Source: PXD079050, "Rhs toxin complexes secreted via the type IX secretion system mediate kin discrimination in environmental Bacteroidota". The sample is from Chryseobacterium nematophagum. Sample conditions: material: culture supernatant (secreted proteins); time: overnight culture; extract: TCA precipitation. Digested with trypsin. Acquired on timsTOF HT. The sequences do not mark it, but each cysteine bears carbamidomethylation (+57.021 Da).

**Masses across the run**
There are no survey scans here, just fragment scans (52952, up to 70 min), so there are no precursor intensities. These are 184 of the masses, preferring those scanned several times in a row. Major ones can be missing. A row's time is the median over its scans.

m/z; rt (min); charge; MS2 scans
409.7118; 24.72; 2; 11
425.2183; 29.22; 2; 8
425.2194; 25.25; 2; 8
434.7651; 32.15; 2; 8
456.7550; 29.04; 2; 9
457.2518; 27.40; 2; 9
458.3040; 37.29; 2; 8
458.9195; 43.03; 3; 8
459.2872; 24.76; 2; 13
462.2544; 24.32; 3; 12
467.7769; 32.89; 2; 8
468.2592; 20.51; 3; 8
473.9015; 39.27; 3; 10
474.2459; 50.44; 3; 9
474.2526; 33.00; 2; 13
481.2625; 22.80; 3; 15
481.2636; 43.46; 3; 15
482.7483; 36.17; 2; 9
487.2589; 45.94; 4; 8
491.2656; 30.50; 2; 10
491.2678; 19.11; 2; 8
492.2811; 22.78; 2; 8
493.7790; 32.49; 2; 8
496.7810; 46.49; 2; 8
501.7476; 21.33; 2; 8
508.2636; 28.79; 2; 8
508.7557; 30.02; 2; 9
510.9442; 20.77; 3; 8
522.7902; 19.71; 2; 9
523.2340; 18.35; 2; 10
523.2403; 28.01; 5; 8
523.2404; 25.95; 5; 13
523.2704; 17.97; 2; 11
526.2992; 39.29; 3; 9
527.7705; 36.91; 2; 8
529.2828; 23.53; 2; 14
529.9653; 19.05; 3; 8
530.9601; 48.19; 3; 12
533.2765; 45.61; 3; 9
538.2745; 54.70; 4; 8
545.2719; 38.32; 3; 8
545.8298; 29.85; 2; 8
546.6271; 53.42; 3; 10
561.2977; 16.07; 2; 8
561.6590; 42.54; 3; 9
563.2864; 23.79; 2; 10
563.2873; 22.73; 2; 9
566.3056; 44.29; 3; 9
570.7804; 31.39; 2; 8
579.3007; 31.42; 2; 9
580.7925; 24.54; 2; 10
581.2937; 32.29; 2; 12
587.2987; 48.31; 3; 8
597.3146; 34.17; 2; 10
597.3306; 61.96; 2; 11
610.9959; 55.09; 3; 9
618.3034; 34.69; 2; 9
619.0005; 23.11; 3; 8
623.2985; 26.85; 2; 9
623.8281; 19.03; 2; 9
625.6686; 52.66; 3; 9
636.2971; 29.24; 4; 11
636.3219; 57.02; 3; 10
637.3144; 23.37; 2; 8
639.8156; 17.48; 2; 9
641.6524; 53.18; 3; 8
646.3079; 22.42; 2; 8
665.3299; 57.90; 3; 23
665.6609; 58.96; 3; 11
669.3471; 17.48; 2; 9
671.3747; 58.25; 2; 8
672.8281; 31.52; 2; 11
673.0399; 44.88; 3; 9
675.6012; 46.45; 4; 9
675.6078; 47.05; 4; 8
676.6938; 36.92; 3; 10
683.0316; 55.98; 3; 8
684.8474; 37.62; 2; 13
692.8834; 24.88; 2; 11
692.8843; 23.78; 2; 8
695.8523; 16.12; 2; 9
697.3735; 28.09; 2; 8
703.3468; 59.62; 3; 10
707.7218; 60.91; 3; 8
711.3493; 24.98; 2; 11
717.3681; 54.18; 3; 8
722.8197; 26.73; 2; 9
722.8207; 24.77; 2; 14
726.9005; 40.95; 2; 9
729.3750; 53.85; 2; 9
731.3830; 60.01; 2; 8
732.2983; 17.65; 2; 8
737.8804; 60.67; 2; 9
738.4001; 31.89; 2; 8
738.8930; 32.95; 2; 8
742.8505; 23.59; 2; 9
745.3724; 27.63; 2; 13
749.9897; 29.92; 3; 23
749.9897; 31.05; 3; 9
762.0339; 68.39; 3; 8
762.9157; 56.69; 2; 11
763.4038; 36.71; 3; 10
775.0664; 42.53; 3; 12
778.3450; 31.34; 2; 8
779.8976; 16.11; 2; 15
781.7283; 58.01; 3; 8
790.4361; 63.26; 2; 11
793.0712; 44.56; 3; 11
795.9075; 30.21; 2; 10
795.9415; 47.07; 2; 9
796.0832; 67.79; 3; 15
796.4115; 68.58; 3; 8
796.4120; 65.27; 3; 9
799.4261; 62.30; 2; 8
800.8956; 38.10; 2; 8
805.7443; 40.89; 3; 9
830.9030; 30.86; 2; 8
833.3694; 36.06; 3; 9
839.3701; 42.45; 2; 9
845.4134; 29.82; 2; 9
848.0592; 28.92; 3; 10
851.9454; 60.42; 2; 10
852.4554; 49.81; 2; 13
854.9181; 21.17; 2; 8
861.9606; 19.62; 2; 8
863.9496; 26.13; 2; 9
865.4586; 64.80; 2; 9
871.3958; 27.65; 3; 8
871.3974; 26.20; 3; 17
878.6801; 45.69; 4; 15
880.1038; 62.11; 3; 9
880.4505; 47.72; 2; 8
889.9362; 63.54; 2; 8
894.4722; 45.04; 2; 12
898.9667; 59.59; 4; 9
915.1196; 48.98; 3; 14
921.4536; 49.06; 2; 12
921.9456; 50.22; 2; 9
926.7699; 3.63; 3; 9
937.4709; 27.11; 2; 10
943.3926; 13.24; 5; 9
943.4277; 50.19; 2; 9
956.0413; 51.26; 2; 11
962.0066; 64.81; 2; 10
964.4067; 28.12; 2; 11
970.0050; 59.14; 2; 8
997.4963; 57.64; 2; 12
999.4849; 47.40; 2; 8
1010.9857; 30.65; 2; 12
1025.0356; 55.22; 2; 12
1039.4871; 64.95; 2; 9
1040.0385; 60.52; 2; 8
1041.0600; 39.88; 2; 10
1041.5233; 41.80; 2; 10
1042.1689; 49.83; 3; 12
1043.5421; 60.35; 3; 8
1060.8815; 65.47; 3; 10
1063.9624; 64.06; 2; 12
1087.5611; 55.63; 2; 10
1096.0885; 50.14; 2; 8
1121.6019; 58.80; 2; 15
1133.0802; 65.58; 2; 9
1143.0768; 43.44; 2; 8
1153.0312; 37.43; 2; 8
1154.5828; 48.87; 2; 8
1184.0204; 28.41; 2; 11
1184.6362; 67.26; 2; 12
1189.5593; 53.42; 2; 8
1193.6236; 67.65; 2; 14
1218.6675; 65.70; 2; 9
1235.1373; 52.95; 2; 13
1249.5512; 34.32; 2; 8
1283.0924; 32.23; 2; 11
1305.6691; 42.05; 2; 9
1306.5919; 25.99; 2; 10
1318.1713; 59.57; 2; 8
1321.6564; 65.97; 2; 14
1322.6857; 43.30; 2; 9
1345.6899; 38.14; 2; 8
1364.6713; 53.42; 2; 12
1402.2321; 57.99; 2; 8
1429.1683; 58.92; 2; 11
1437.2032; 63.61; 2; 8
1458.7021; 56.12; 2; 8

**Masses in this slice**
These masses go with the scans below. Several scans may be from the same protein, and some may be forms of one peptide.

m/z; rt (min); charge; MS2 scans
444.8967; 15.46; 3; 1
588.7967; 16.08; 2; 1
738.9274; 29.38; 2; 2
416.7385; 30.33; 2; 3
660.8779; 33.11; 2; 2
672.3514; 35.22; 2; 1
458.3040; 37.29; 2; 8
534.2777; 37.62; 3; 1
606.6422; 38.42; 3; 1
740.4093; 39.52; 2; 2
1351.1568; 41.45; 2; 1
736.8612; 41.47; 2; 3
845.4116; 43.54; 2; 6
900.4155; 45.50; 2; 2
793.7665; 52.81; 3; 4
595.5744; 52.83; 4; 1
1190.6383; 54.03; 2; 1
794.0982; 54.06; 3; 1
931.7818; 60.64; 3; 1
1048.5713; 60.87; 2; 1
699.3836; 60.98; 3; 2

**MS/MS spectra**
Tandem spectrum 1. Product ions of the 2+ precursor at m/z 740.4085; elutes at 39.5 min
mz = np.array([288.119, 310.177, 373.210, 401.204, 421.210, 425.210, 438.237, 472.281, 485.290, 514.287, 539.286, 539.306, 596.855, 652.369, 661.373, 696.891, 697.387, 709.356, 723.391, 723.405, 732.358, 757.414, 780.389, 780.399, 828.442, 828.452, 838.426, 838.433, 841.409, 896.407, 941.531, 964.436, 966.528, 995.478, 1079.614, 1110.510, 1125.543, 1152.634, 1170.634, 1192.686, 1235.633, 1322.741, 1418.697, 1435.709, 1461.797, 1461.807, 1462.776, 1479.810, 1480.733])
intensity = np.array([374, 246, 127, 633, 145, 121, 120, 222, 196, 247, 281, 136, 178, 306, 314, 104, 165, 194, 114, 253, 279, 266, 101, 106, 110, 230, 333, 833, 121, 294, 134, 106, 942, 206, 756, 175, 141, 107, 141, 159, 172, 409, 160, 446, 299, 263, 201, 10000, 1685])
Proposed peptide: SAELLKDALTQYK
Confidence in the match: secure
Source protein: Pyridoxal phosphate-dependent aminotransferase (D1632_16135, A0A3M7L917)
Identified fragments:
288.119 b3+
310.177 y2+
373.210 a4+
401.204 b4+
421.210 y3-NH3+
438.237 y3+
514.287 b5+
539.286 y4+
596.855 y10++
652.369 y5+
661.373 y11++
696.891 y12++
697.387 y12++ iso1
723.405 y6+
757.414 b7+
828.442 b8+
838.433 y7+
941.531 b9+
966.528 y8+
1079.614 y9+
1152.634 b11-H2O+
1170.634 b11+
1192.686 y10+
1479.810 p+

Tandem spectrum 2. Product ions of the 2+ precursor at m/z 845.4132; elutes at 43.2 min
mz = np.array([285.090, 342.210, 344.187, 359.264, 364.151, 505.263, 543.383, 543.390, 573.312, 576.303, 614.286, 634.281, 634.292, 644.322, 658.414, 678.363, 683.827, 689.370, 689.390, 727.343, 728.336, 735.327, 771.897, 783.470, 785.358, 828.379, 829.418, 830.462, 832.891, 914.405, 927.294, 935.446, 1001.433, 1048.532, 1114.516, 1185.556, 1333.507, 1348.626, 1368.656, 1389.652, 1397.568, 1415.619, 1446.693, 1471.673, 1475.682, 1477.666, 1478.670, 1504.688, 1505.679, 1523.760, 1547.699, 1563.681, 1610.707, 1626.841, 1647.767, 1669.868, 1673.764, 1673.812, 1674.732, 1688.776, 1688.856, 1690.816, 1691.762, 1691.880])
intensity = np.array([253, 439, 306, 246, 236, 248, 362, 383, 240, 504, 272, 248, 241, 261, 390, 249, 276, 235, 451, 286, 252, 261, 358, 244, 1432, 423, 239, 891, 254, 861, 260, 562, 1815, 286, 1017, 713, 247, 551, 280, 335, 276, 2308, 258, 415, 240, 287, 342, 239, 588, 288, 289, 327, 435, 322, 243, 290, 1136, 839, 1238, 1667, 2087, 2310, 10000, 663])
Proposed peptide: VLEYALSEGNFEYR
Confidence in the match: secure
Source protein: Pyridoxal phosphate-dependent aminotransferase (D1632_16135, A0A3M7L917)
Identified fragments:
505.263 b4+
576.303 b5+
614.286 y4+
689.390 b6+
728.336 y5+
785.358 y6+
914.405 y7+
1001.433 y8+
1114.516 y9+
1185.556 y10+
1348.626 y11+
1477.666 y12+
1478.670 y12+ iso1

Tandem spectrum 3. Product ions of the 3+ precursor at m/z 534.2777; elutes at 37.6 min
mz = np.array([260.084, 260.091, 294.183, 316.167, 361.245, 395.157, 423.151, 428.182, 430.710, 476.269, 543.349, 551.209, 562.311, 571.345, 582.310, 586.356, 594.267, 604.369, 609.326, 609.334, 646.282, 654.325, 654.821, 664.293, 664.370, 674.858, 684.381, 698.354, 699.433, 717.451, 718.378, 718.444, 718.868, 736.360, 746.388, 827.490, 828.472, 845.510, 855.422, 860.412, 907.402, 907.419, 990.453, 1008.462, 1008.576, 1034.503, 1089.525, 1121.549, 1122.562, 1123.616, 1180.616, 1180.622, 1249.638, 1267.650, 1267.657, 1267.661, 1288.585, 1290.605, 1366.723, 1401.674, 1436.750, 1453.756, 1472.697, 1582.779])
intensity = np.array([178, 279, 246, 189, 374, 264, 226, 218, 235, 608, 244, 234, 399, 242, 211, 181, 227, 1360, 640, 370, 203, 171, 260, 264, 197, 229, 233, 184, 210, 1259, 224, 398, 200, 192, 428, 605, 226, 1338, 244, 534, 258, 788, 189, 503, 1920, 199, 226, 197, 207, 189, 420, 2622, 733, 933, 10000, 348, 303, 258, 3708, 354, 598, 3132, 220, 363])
Proposed peptide: KALTDYYHSLDFK
Confidence in the match: probable
Source protein: Pyridoxal phosphate-dependent aminotransferase (D1632_16135, A0A3M7L917)
Identified fragments:
294.183 y2+
594.267 y9++
609.326 y5+
654.325 b11++
654.821 b11++ iso1
746.388 y6+
855.422 b7+
1288.585 y10+
1290.605 b11-NH3+
1401.674 y11+
1472.697 y12+

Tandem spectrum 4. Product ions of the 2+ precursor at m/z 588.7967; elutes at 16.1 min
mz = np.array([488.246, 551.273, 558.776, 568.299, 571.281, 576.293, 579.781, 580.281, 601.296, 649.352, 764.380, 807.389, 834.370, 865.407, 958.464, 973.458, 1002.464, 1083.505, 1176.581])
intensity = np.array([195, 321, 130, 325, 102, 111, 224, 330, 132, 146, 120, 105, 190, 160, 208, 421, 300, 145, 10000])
Proposed peptide: SVREEYTHR
Confidence in the match: probable
Source protein: Pyridoxal phosphate-dependent aminotransferase (D1632_16135, A0A3M7L917)
Identified fragments:
576.293 y4+
579.781 p-H2O++
580.281 p-NH3++
601.296 b5+
834.370 y6+
865.407 b7+
973.458 y7-NH3+
1002.464 b8+
1176.581 p+

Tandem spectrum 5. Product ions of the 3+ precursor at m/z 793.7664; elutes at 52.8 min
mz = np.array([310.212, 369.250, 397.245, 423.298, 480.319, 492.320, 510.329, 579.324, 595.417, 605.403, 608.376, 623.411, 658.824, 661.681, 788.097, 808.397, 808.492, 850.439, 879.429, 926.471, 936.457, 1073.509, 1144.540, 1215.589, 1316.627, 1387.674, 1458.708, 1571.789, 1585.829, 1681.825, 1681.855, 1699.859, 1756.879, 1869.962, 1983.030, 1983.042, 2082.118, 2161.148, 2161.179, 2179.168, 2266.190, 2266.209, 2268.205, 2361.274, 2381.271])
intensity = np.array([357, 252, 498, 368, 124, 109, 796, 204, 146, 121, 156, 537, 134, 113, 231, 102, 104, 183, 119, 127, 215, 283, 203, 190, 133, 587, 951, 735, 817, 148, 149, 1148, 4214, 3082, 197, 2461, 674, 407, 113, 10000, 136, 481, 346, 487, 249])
Proposed peptide: LSPVLLGQIAATAAHQNDGAYIR
Confidence in the match: secure
Source protein: Pyridoxal phosphate-dependent aminotransferase (D1632_16135, A0A3M7L917)
Identified fragments:
310.212 PVL internal
369.250 a4+
397.245 b4+
423.298 PVLL internal
480.319 PVLLG internal
492.320 b5-H2O+
510.329 b5+
579.324 y5+
595.417 a6+
605.403 b6-H2O+
608.376 PVLLGQ internal
623.411 b6+
658.824 y12++
788.097 p-NH3+++
808.397 y7+
808.492 b8+
850.439 y16++
926.471 y18-H2O++
936.457 y8+
1073.509 y9+
1144.540 y10+
1215.589 y11+
1316.627 y12+
1387.674 y13+
1458.708 y14+
1571.789 y15+
1681.855 y16-H2O+
1699.859 y16+
1756.879 y17+
1869.962 y18+
1983.042 y19+
2082.118 y20+
2161.148 y21-H2O+
2179.168 y21+
2266.190 y22+

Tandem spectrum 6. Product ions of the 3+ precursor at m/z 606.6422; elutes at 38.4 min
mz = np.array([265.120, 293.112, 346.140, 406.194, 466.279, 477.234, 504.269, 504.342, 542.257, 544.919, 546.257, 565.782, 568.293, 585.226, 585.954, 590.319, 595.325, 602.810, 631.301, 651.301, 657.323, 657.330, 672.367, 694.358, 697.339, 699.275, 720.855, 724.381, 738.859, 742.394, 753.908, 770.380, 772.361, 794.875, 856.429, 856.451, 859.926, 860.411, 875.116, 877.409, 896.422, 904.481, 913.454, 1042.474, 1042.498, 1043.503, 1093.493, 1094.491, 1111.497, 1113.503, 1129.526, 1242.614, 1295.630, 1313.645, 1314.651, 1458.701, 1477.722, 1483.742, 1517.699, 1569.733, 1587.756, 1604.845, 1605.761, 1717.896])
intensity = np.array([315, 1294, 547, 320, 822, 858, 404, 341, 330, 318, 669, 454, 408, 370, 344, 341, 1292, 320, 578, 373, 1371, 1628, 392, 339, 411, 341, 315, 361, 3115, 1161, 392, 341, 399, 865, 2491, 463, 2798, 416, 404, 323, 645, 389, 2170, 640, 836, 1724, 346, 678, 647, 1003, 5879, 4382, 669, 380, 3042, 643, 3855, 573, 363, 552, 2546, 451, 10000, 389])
Compared with scan 2, the neutral mass is about 128.09 Da heavier. Shifted by that mass: that scan's y4+ to 742.394 (y5+ here), y5+ to 856.429 (y6+ here), y6+ to 913.454 (y7+ here), y7+ to 1042.498 (y8+ here), y8+ to 1129.526 (y9+ here).
Proposed peptide: VLEYALSEGNFEYRK
Confidence in the match: secure
Source protein: Pyridoxal phosphate-dependent aminotransferase (D1632_16135, A0A3M7L917)
Identified fragments:
265.120 EY-CO internal
293.112 EY internal
466.279 y3+
477.234 LEYA internal
595.325 y4+
657.330 y11++
724.381 y5-H2O+
738.859 y12++
742.394 y5+
794.875 y13-NH3++
856.429 y6+
859.926 y14++
896.422 y7-NH3+
913.454 y7+
1042.498 y8+
1129.526 y9+
1242.614 y10+
1295.630 y11-H2O+
1313.645 y11+
1458.701 y12-H2O+
1587.756 y13-H2O+
1605.761 y13+

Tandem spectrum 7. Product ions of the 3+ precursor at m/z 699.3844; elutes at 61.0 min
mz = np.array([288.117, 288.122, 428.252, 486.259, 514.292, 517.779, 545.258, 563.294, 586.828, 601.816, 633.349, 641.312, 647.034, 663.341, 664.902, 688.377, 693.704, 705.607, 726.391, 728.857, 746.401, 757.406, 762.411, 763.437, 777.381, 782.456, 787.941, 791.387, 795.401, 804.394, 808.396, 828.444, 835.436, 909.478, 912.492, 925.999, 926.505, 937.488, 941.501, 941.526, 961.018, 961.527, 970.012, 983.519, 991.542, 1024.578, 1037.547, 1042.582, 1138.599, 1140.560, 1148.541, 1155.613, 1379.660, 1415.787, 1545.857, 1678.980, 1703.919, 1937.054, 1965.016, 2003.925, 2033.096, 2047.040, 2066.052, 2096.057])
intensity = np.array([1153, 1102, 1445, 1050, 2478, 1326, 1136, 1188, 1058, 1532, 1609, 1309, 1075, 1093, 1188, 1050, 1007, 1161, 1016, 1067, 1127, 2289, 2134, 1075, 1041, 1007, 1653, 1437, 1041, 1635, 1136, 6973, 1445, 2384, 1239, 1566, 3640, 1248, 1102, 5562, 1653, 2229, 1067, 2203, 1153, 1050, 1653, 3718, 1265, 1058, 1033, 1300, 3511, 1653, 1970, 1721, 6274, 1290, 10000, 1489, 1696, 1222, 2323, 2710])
Compared with scan 1, this peptide measures about 616.33 Da heavier. Recurring here: that scan's b3+, b5+, b7+, b8+ and b9+. Shifted by that mass: that scan's y2+ to 926.505 (y7+ here), y4+ to 1155.613 (y9+ here).
Proposed peptide: SAELLKDALTQYKLEFNL
Confidence in the match: secure
Source protein: Pyridoxal phosphate-dependent aminotransferase (D1632_16135, A0A3M7L917)
Identified fragments:
288.117 b3+
428.252 LKDA internal
514.292 b5+
693.704 p-NH3+++
746.401 y6-NH3+
757.406 b7+
763.437 y6+
787.941 b14++
828.444 b8+
909.478 y7-NH3+
925.999 b16++
926.505 y7+
941.526 b9+
961.018 y16-NH3++
961.527 y16-NH3++ iso1
1024.578 b10-H2O+
1037.547 y8-NH3+
1042.582 b10+
1138.599 y9-NH3+
1155.613 y9+
1703.919 b15+
1965.016 b17+

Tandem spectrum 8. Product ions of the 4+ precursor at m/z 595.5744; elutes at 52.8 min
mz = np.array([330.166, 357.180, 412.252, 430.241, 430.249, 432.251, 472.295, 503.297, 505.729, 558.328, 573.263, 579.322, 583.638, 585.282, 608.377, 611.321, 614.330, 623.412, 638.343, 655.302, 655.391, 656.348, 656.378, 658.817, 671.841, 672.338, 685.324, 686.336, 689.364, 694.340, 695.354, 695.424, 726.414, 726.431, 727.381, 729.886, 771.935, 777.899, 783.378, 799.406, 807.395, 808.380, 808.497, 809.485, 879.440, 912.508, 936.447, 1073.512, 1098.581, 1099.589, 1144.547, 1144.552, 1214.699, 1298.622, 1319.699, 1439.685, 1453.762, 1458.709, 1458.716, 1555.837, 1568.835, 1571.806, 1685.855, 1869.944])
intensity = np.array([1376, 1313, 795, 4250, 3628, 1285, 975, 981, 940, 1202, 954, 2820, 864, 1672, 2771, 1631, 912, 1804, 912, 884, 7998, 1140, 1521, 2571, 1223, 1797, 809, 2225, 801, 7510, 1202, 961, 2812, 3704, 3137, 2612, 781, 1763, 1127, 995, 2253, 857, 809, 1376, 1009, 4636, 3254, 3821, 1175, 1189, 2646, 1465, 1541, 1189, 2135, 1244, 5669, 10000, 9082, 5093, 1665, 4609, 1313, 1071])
Same neutral mass as scan 5, in a different charge state and at about the same time. The peaks in common include that scan's y7+, y8+, y9+, y10+, y12++, y14+, y15+ and y18+.
Proposed peptide: LSPVLLGQIAATAAHQNDGAYIR
Confidence in the match: secure
Source protein: Pyridoxal phosphate-dependent aminotransferase (D1632_16135, A0A3M7L917)
Identified fragments:
412.252 LLGQ internal
579.322 y5+
608.377 PVLLGQ internal
623.412 b6+
658.817 y12++
685.324 y13-H2O++
694.340 y6+
777.899 y15-NH3++
808.380 y7+
808.497 b8+
936.447 y8+
1073.512 y9+
1144.552 y10+
1298.622 y12-H2O+
1458.709 y14+
1571.806 y15+
1869.944 y18+
Probably co-isolated: SELLDQWWAPKPWK/3 at m/z 595.31, with b3+ 330.166, y3+ 430.241, y5+ 655.391, b6+ 686.336, y6+ 726.431, y7+ 912.508, y8+ 1098.581

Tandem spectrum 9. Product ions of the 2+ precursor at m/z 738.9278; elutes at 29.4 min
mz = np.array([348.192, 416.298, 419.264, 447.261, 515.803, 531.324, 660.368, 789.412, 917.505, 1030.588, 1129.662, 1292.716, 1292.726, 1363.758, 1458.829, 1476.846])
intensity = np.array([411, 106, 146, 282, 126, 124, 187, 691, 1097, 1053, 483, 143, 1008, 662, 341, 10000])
Proposed peptide: IAYVLKEEDLKR
Confidence in the match: secure
Source protein: Pyridoxal phosphate-dependent aminotransferase (D1632_16135, A0A3M7L917)
Identified fragments:
348.192 b3+
416.298 y3+
419.264 a4+
447.261 b4+
515.803 y8++
531.324 y4+
660.368 y5+
789.412 y6+
917.505 y7+
1030.588 y8+
1129.662 y9+
1292.716 y10+
1363.758 y11+
1476.846 p+

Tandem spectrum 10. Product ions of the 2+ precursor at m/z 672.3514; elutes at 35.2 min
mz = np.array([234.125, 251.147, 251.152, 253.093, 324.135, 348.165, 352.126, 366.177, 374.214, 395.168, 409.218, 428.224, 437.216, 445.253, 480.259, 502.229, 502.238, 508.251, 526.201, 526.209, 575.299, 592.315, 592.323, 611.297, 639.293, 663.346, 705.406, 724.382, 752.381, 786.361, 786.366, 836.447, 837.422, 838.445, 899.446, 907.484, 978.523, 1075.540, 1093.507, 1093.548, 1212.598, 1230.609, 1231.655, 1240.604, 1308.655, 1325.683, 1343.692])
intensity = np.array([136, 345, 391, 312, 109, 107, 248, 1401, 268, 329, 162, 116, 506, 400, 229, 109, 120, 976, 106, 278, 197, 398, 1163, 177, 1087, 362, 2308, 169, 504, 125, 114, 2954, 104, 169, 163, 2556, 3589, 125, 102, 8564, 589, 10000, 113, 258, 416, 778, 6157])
Proposed peptide: IHDAAMLFAQAR
Confidence in the match: secure
Source protein: Pyridoxal phosphate-dependent aminotransferase (D1632_16135, A0A3M7L917)
Identified fragments:
251.152 b2+
253.093 HD internal
348.165 b3-H2O+
366.177 b3+
374.214 y3+
395.168 HDAA internal
409.218 a4+
428.224 y4-NH3+
437.216 b4+
445.253 y4+
480.259 a5+
508.251 b5+
575.299 y5-NH3+
592.323 y5+
611.297 a6+
639.293 b6+
663.346 p-H2O++
705.406 y6+
724.382 a7+
752.381 b7+
836.447 y7+
899.446 b8+
907.484 y8+
978.523 y9+
1075.540 y10-H2O+
1093.548 y10+
1212.598 y11-H2O+
1230.609 y11+
1343.692 p+

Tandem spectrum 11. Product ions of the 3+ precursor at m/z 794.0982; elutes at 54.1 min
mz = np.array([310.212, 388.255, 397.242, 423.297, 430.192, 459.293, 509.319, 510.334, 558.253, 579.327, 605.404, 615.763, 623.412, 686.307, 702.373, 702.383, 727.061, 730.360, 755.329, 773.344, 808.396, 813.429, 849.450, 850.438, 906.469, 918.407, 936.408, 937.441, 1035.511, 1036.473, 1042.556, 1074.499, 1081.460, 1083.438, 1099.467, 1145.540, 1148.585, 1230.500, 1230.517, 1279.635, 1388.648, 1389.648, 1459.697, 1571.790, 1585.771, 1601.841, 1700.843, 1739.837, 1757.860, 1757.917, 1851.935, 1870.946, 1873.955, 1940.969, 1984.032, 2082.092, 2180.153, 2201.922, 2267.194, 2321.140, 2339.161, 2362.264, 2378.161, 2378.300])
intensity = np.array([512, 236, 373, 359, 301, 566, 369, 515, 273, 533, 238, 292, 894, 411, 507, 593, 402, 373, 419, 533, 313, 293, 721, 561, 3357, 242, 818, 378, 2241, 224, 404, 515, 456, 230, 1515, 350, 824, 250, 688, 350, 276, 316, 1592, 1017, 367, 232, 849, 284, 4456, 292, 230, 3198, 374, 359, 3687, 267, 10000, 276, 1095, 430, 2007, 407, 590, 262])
Compared with scan 5, this peptide measures about 1.00 Da heavier. Recurring here: that scan's b4+, b5+, b6+, y5+ and y7+. Moved by the same mass: scan 5's y8+ to 937.441, y9+ to 1074.499, y10+ to 1145.540, y13+ to 1388.648, y14+ to 1459.697.
Proposed peptide: LSPVLLGQIAATAAHQ[Deamidated]NDGAYIR
Confidence in the match: probable
Source protein: Pyridoxal phosphate-dependent aminotransferase (D1632_16135, A0A3M7L917)
Identified fragments:
310.212 PVL internal
397.242 b4+
423.297 PVLL internal
510.334 b5+
579.327 y5+
605.404 b6-H2O+
623.412 b6+
808.396 y7+
937.441 y8+
1074.499 y9+
1145.540 y10+
1388.648 y13+
1389.648 y13+ iso1
1459.697 y14+
1700.843 y16+
1739.837 y17-H2O+
1757.860 y17+
1870.946 y18+
1984.032 y19+
2180.153 y21+
2267.194 y22+

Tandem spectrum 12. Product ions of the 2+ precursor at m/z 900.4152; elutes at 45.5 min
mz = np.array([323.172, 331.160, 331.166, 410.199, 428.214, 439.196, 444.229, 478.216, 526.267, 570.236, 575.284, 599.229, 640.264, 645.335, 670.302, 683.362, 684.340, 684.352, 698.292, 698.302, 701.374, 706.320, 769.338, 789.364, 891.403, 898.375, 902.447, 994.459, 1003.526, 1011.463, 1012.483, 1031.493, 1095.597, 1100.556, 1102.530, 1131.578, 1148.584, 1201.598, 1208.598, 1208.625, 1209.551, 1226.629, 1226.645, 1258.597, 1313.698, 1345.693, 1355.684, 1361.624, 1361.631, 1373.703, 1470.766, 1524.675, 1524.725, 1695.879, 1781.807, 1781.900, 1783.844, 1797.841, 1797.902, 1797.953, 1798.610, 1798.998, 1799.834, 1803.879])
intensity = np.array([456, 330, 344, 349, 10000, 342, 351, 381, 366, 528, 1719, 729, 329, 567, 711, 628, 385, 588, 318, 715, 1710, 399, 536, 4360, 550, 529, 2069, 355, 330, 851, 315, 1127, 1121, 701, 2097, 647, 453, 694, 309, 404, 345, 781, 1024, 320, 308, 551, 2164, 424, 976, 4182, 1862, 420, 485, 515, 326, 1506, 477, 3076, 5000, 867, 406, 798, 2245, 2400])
Proposed peptide: GAFYCVAELPVDDSEK
Confidence in the match: secure
Source protein: Pyridoxal phosphate-dependent aminotransferase (D1632_16135, A0A3M7L917)
Identified fragments:
439.196 b4+
478.216 y4+
570.236 FYCV internal
599.229 b5+
670.302 a6+
698.292 b6+
769.338 b7+
789.364 y7+
891.403 p-H2O++
898.375 b8+
902.447 y8+
1011.463 b9+
1031.493 y9+
1102.530 y10+
1201.598 y11+
1361.624 y12+
1524.675 b14+

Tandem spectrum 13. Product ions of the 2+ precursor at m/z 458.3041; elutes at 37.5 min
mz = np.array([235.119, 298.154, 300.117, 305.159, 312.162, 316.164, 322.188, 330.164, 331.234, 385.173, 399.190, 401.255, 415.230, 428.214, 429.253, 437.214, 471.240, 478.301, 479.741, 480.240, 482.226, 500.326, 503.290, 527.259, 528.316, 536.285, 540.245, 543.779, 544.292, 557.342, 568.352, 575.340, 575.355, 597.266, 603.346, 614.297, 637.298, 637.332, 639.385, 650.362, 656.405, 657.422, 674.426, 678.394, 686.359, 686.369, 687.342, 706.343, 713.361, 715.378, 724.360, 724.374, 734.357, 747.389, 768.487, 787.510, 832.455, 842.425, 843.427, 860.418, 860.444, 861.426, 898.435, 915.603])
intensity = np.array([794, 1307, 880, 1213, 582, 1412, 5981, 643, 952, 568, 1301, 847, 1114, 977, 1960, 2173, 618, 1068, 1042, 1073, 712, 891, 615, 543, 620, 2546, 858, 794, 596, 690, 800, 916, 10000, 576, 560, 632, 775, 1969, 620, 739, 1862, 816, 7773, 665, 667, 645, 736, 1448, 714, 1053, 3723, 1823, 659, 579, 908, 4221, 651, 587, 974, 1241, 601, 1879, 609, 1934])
Proposed peptide: KLVPFALK
Confidence in the match: secure
Source protein: Pyridoxal phosphate-dependent aminotransferase (D1632_16135, A0A3M7L917)
Identified fragments:
316.164 PFA internal
331.234 y3+
429.253 PFAL internal
478.301 y4+
568.352 b5-NH3+
575.355 y5+
639.385 b6-NH3+
656.405 b6+
674.426 y6+
787.510 y7+
915.603 p+

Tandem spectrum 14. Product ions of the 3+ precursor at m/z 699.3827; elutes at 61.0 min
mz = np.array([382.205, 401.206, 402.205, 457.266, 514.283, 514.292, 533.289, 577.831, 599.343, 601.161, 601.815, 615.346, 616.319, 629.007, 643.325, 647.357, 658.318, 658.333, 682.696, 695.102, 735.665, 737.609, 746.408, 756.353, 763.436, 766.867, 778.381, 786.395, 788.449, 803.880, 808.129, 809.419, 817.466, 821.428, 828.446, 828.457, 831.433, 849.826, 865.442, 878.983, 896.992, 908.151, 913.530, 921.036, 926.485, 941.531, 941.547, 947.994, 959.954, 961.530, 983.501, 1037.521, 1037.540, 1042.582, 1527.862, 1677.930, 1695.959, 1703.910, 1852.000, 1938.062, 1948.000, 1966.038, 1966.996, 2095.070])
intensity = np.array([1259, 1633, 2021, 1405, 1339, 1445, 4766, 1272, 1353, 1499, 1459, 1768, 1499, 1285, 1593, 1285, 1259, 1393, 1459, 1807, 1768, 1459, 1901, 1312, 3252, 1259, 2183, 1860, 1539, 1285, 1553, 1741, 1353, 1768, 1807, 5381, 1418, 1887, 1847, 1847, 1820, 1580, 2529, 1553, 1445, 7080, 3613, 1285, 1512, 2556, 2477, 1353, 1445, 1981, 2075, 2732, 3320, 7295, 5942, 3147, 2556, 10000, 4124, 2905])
The same precursor as scan 7 and at about the same time. Shared peaks include that scan's b5+, b8+, b9+, b10+, b15+, y6+ and y7+.
Proposed peptide: SAELLKDALTQYKLEFNL
Confidence in the match: secure
Source protein: Pyridoxal phosphate-dependent aminotransferase (D1632_16135, A0A3M7L917)
Identified fragments:
401.206 b4+
514.283 b5+
746.408 y6-NH3+
763.436 y6+
828.446 b8+
913.530 a9+
926.485 y7+
941.531 b9+
1037.521 y8-NH3+
1042.582 b10+
1677.930 y14-H2O+
1695.959 y14+
1703.910 b15+
1938.062 y16+
1948.000 b17-NH3+

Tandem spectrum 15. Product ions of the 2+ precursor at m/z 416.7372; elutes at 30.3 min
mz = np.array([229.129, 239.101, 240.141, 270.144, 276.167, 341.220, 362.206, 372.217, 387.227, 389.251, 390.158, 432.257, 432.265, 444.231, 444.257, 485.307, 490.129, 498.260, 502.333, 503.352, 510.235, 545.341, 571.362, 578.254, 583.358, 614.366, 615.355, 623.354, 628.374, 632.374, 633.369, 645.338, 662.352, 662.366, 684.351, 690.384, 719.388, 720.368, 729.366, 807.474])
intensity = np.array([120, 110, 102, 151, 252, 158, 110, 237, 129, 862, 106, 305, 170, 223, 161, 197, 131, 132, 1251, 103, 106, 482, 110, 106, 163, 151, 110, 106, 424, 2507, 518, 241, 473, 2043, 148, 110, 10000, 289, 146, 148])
Proposed peptide: IGCLLTR
Confidence in the match: secure
Source protein: Pyridoxal phosphate-dependent aminotransferase (D1632_16135, A0A3M7L917)
Identified fragments:
276.167 y2+
389.251 y3+
444.231 b4+
485.307 y4-NH3+
502.333 y4+
645.338 y5-NH3+
662.366 y5+
719.388 y6+

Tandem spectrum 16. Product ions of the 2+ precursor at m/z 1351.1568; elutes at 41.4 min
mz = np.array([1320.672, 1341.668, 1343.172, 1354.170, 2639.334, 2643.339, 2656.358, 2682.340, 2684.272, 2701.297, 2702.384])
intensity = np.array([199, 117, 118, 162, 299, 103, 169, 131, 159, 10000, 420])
Proposed peptide: YSNNNETIMVAPAGGFYSNPELGKK
Confidence in the match: uncertain
Source protein: Pyridoxal phosphate-dependent aminotransferase (D1632_16135, A0A3M7L917), if the peptide is right
Identified fragments:
2701.297 p+

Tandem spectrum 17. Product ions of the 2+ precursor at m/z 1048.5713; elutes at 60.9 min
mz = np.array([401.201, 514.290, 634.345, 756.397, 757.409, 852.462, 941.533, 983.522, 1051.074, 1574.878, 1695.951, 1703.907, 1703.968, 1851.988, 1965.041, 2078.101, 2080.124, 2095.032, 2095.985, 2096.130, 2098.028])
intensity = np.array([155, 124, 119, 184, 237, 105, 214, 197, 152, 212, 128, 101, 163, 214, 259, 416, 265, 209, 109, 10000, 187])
The same neutral mass as scan 14, at another charge and at about the same time. Shared peaks include scan 14's b4+, b5+, b9+, b15+ and y14+.
Proposed peptide: SAELLKDALTQYKLEFNL
Confidence in the match: probable
Source protein: Pyridoxal phosphate-dependent aminotransferase (D1632_16135, A0A3M7L917)
Identified fragments:
401.201 b4+
514.290 b5+
757.409 b7+
852.462 b15++
941.533 b9+
1574.878 b14+
1695.951 y14+
1703.907 b15+
1965.041 b17+
2096.130 p+

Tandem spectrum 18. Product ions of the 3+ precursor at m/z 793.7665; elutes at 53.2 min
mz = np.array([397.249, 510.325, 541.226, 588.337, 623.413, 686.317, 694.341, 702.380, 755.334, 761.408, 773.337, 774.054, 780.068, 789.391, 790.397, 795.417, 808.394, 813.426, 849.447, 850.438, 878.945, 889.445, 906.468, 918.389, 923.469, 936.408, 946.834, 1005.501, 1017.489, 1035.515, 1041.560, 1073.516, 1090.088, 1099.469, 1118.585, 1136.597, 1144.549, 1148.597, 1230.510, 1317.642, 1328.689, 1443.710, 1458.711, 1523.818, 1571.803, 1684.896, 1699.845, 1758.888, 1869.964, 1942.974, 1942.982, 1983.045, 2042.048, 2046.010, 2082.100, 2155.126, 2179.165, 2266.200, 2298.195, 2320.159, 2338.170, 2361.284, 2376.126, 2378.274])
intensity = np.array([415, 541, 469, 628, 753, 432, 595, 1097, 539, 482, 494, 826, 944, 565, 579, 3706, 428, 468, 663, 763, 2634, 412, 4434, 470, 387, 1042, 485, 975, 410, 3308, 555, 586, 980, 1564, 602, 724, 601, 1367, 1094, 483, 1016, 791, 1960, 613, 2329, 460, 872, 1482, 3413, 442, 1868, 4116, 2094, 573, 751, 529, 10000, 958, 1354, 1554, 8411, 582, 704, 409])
Same precursor as scan 5 and at about the same time. Recurring here: scan 5's y15+, y16+, y16++, y18+, y19+, y20+, y21+ and y22+.
Proposed peptide: LSPVLLGQIAATAAHQNDGAYIR
Confidence in the match: secure
Source protein: Pyridoxal phosphate-dependent aminotransferase (D1632_16135, A0A3M7L917)
Identified fragments:
397.249 b4+
510.325 b5+
623.413 b6+
790.397 y7-H2O+
808.394 y7+
850.438 y16++
878.945 y17++
1041.560 y20++
1073.516 y9+
1090.088 y21++
1144.549 y10+
1458.711 y14+
1571.803 y15+
1699.845 y16+
1869.964 y18+
1983.045 y19+
2082.100 y20+
2179.165 y21+
2266.200 y22+
Probably co-isolated: TDAAAQQSYYMIEGFNEALQK/3 at m/z 793.38, with y5+ 588.337, y6+ 702.380, y7+ 849.447, y8+ 906.468, b9+ 936.408, y9+ 1035.515, b10+ 1099.469, y10+ 1148.597, b11+ 1230.510

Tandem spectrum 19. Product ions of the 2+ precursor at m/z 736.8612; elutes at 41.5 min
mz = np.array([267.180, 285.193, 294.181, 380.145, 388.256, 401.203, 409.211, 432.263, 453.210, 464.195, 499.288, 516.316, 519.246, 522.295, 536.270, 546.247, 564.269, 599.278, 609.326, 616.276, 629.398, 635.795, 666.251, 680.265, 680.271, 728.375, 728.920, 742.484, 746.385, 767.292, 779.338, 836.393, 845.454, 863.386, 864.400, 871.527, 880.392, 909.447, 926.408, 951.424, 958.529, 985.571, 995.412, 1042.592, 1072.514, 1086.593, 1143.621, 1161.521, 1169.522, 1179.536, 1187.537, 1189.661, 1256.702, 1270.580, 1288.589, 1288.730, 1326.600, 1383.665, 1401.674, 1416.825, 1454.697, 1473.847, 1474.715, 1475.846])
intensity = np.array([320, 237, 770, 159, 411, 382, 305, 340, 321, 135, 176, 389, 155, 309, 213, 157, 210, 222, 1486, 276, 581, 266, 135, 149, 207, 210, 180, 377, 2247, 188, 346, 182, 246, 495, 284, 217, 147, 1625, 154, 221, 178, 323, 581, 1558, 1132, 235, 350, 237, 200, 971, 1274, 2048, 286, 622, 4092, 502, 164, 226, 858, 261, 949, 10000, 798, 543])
Compared with scan 3, the neutral mass is about 128.10 Da lighter. Recurring here: scan 3's y2+, y5+, y6+, y10+ and y11+.
Proposed peptide: ALTDYYHSLDFK
Confidence in the match: secure
Source protein: Pyridoxal phosphate-dependent aminotransferase (D1632_16135, A0A3M7L917)
Identified fragments:
294.181 y2+
380.145 TDY internal
401.203 b4+
409.211 y3+
453.210 HSLD internal
464.195 YYH internal
522.295 y4+
536.270 a5+
564.269 b5+
609.326 y5+
635.795 y10-H2O++
728.375 y6-H2O+
746.385 y6+
836.393 a7+
864.400 b7+
909.447 y7+
951.424 b8+
1072.514 y8+
1161.521 b10-H2O+
1169.522 y9-H2O+
1179.536 b10+
1187.537 y9+
1270.580 y10-H2O+
1288.589 y10+
1326.600 b11+
1383.665 y11-H2O+
1401.674 y11+
Probably co-isolated: GKVFGNELLQGIAK/2 at m/z 737.43, with b3+ 285.193, y4+ 388.256, b4+ 432.263, y5+ 516.316, y6+ 629.398, y7+ 742.484, b8+ 845.454, y8+ 871.527, y9+ 985.571, y10+ 1042.592, b10+ 1086.593, b11+ 1143.621, y11+ 1189.661, b12+ 1256.702, y12+ 1288.730, y13+ 1416.825

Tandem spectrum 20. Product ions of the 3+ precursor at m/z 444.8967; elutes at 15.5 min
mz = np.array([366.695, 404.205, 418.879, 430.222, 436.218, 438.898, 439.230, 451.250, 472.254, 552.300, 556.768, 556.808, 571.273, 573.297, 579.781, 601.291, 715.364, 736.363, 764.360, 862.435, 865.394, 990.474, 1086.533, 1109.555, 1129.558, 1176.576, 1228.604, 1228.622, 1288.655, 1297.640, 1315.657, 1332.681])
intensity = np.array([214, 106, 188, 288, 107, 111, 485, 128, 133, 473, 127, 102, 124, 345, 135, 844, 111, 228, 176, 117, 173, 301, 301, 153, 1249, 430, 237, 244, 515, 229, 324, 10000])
Against scan 4, this peptide measures about 156.09 Da heavier. Shared peaks include that scan's b5+ and b7+. Moved by the same mass: scan 4's y6+ to 990.474 (y7+ here).
Proposed peptide: SVREEYTHRR
Confidence in the match: secure
Source protein: Pyridoxal phosphate-dependent aminotransferase (D1632_16135, A0A3M7L917)
Identified fragments:
366.695 y5++
438.898 p-H2O+++
439.230 p-NH3+++
451.250 y3-NH3+
472.254 b4+
552.300 y4-NH3+
571.273 b9-NH3++
573.297 a5+
579.781 b9++
601.291 b5+
715.364 y5-NH3+
736.363 a6+
764.360 b6+
865.394 b7+
990.474 y7+
1129.558 y8-NH3+
1228.622 y9-NH3+

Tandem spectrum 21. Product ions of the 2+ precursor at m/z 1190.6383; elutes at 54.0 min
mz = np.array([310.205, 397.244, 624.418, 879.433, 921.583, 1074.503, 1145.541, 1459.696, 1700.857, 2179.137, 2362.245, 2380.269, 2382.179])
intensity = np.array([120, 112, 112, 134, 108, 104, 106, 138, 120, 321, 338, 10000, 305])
Proposed peptide: LSPVLLGQIAATAAHQ[Deamidated]NDGAYIR
Confidence in the match: uncertain
Not ruled out: LSPVLLGQIAATAAHQN[Deamidated]DGAYIR (outside chance)
The peaks do not settle the modification site.
Source protein: Pyridoxal phosphate-dependent aminotransferase (D1632_16135, A0A3M7L917)
Identified fragments (first sequence):
397.244 b4+
879.433 y17++
921.583 b9+
1074.503 y9+
1145.541 y10+
1459.696 y14+
1700.857 y16+
2380.269 p+

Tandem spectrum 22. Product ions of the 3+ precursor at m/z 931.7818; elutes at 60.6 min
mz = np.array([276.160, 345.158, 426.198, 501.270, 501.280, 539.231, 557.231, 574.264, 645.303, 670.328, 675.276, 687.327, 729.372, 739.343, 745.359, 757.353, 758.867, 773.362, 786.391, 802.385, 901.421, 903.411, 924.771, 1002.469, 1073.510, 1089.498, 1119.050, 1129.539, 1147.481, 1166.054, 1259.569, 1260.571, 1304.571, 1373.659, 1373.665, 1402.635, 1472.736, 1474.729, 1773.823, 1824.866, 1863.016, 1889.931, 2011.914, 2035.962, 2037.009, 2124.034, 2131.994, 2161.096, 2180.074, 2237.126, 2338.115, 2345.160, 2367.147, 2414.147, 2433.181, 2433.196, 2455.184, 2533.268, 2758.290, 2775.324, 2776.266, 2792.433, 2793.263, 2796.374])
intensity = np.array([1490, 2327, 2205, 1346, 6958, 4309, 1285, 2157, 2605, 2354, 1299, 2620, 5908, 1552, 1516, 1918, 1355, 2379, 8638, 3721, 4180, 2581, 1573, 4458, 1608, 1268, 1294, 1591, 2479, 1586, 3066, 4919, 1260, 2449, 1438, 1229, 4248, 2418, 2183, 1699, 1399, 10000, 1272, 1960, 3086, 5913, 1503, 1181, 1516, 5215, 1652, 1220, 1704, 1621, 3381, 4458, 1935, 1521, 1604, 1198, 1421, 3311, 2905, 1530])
Proposed peptide: [Gln->pyro-Glu]-QQVSMLSFPELSENCIIIDSESKR
Confidence in the match: probable
Source protein: Pyridoxal phosphate-dependent aminotransferase (D1632_16135, A0A3M7L917)
Identified fragments:
426.198 b4+
501.280 y4-H2O+
539.231 b5-H2O+
557.231 b5+
670.328 b6+
739.343 b7-H2O+
757.353 b7+
1119.050 y19++
1889.931 y16+
2037.009 y17+
2124.034 y18+
2237.126 y19+
2455.184 y21+
Probably co-isolated: NMVTGAAQM[Oxidation]DGAILVCAATDGPMPQTR/3 at m/z 931.44, with b3+ 345.158, b6+ 574.264, b7+ 645.303, y6+ 729.372, b8+ 773.362, y7+ 786.391, y8+ 901.421, y9+ 1002.469, y10+ 1073.510, y12+ 1304.571

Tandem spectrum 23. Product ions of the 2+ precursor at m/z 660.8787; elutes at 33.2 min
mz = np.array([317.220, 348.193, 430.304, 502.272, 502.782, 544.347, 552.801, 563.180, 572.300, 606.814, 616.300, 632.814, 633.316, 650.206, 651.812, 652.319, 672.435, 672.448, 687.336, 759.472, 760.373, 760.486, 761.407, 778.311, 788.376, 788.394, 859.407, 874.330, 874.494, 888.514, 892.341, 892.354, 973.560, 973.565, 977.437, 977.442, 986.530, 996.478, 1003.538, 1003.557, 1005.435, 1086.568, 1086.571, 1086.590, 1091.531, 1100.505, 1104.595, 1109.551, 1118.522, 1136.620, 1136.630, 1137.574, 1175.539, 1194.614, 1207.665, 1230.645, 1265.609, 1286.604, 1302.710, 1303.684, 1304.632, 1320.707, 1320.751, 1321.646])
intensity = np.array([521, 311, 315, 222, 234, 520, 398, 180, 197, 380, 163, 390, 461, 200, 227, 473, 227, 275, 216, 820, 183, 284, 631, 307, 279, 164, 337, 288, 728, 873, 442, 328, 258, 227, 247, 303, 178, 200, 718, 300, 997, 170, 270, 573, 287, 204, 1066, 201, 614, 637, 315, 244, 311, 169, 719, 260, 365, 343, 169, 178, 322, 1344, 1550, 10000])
Relative to scan 9, this peptide measures about 156.10 Da lighter. The peaks in common include scan 9's b3+. Moved by the same mass: scan 9's y6+ to 633.316 (y5+ here), y7+ to 761.407 (y6+ here), y8+ to 874.494 (y7+ here), y9+ to 973.560 (y8+ here), y10+ to 1136.620 (y9+ here).
Proposed peptide: IAYVLKEEDLK
Confidence in the match: probable
Source protein: Pyridoxal phosphate-dependent aminotransferase (D1632_16135, A0A3M7L917)
Identified fragments:
348.193 b3+
633.316 y5+
761.407 y6+
874.494 y7+
973.560 y8+
1136.620 y9+
1207.665 y10+
1320.751 p+

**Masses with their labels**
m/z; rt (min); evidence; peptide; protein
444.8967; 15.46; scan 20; SVREEYTHRR; Pyridoxal phosphate-dependent aminotransferase (A0A3M7L917)
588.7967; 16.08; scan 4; SVREEYTHR; Pyridoxal phosphate-dependent aminotransferase (A0A3M7L917)
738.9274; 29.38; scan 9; IAYVLKEEDLKR; Pyridoxal phosphate-dependent aminotransferase (A0A3M7L917)
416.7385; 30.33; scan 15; IGCLLTR; Pyridoxal phosphate-dependent aminotransferase (A0A3M7L917)
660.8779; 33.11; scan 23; IAYVLKEEDLK; Pyridoxal phosphate-dependent aminotransferase (A0A3M7L917)
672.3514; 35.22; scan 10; IHDAAMLFAQAR; Pyridoxal phosphate-dependent aminotransferase (A0A3M7L917)
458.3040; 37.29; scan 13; KLVPFALK; Pyridoxal phosphate-dependent aminotransferase (A0A3M7L917)
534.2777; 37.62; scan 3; KALTDYYHSLDFK; Pyridoxal phosphate-dependent aminotransferase (A0A3M7L917)
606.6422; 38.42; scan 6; VLEYALSEGNFEYRK; Pyridoxal phosphate-dependent aminotransferase (A0A3M7L917)
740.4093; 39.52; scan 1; SAELLKDALTQYK; Pyridoxal phosphate-dependent aminotransferase (A0A3M7L917)
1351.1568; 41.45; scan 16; YSNNNETIMVAPAGGFYSNPELGKK (uncertain); Pyridoxal phosphate-dependent aminotransferase (A0A3M7L917), if the peptide is right
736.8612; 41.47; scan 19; ALTDYYHSLDFK; Pyridoxal phosphate-dependent aminotransferase (A0A3M7L917)
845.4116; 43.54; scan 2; VLEYALSEGNFEYR; Pyridoxal phosphate-dependent aminotransferase (A0A3M7L917)
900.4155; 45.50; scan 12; GAFYCVAELPVDDSEK; Pyridoxal phosphate-dependent aminotransferase (A0A3M7L917)
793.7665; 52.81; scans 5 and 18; LSPVLLGQIAATAAHQNDGAYIR; Pyridoxal phosphate-dependent aminotransferase (A0A3M7L917)
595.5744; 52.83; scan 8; LSPVLLGQIAATAAHQNDGAYIR; Pyridoxal phosphate-dependent aminotransferase (A0A3M7L917)
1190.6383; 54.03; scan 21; LSPVLLGQIAATAAHQ[Deamidated]NDGAYIR (site uncertain); Pyridoxal phosphate-dependent aminotransferase (A0A3M7L917)
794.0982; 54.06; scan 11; LSPVLLGQIAATAAHQ[Deamidated]NDGAYIR; Pyridoxal phosphate-dependent aminotransferase (A0A3M7L917)
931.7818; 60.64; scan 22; [Gln->pyro-Glu]-QQVSMLSFPELSENCIIIDSESKR; Pyridoxal phosphate-dependent aminotransferase (A0A3M7L917)
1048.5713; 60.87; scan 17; SAELLKDALTQYKLEFNL; Pyridoxal phosphate-dependent aminotransferase (A0A3M7L917)
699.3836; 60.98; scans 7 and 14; SAELLKDALTQYKLEFNL; Pyridoxal phosphate-dependent aminotransferase (A0A3M7L917)

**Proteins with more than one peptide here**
- Scans 1, 2, 3, 4, 5, 6, 7, 8, 9, 10, 11, 12, 13, 14, 15, 17, 18, 19, 20, 21, 22 and 23: 16 peptides of Pyridoxal phosphate-dependent aminotransferase (D1632_16135, A0A3M7L917). These scans cover residues 18-25, 60-86, 215-238, 246-252, 256-300, 320-335 and 372-401 of its 401 residues. Scan 16 may belong here too.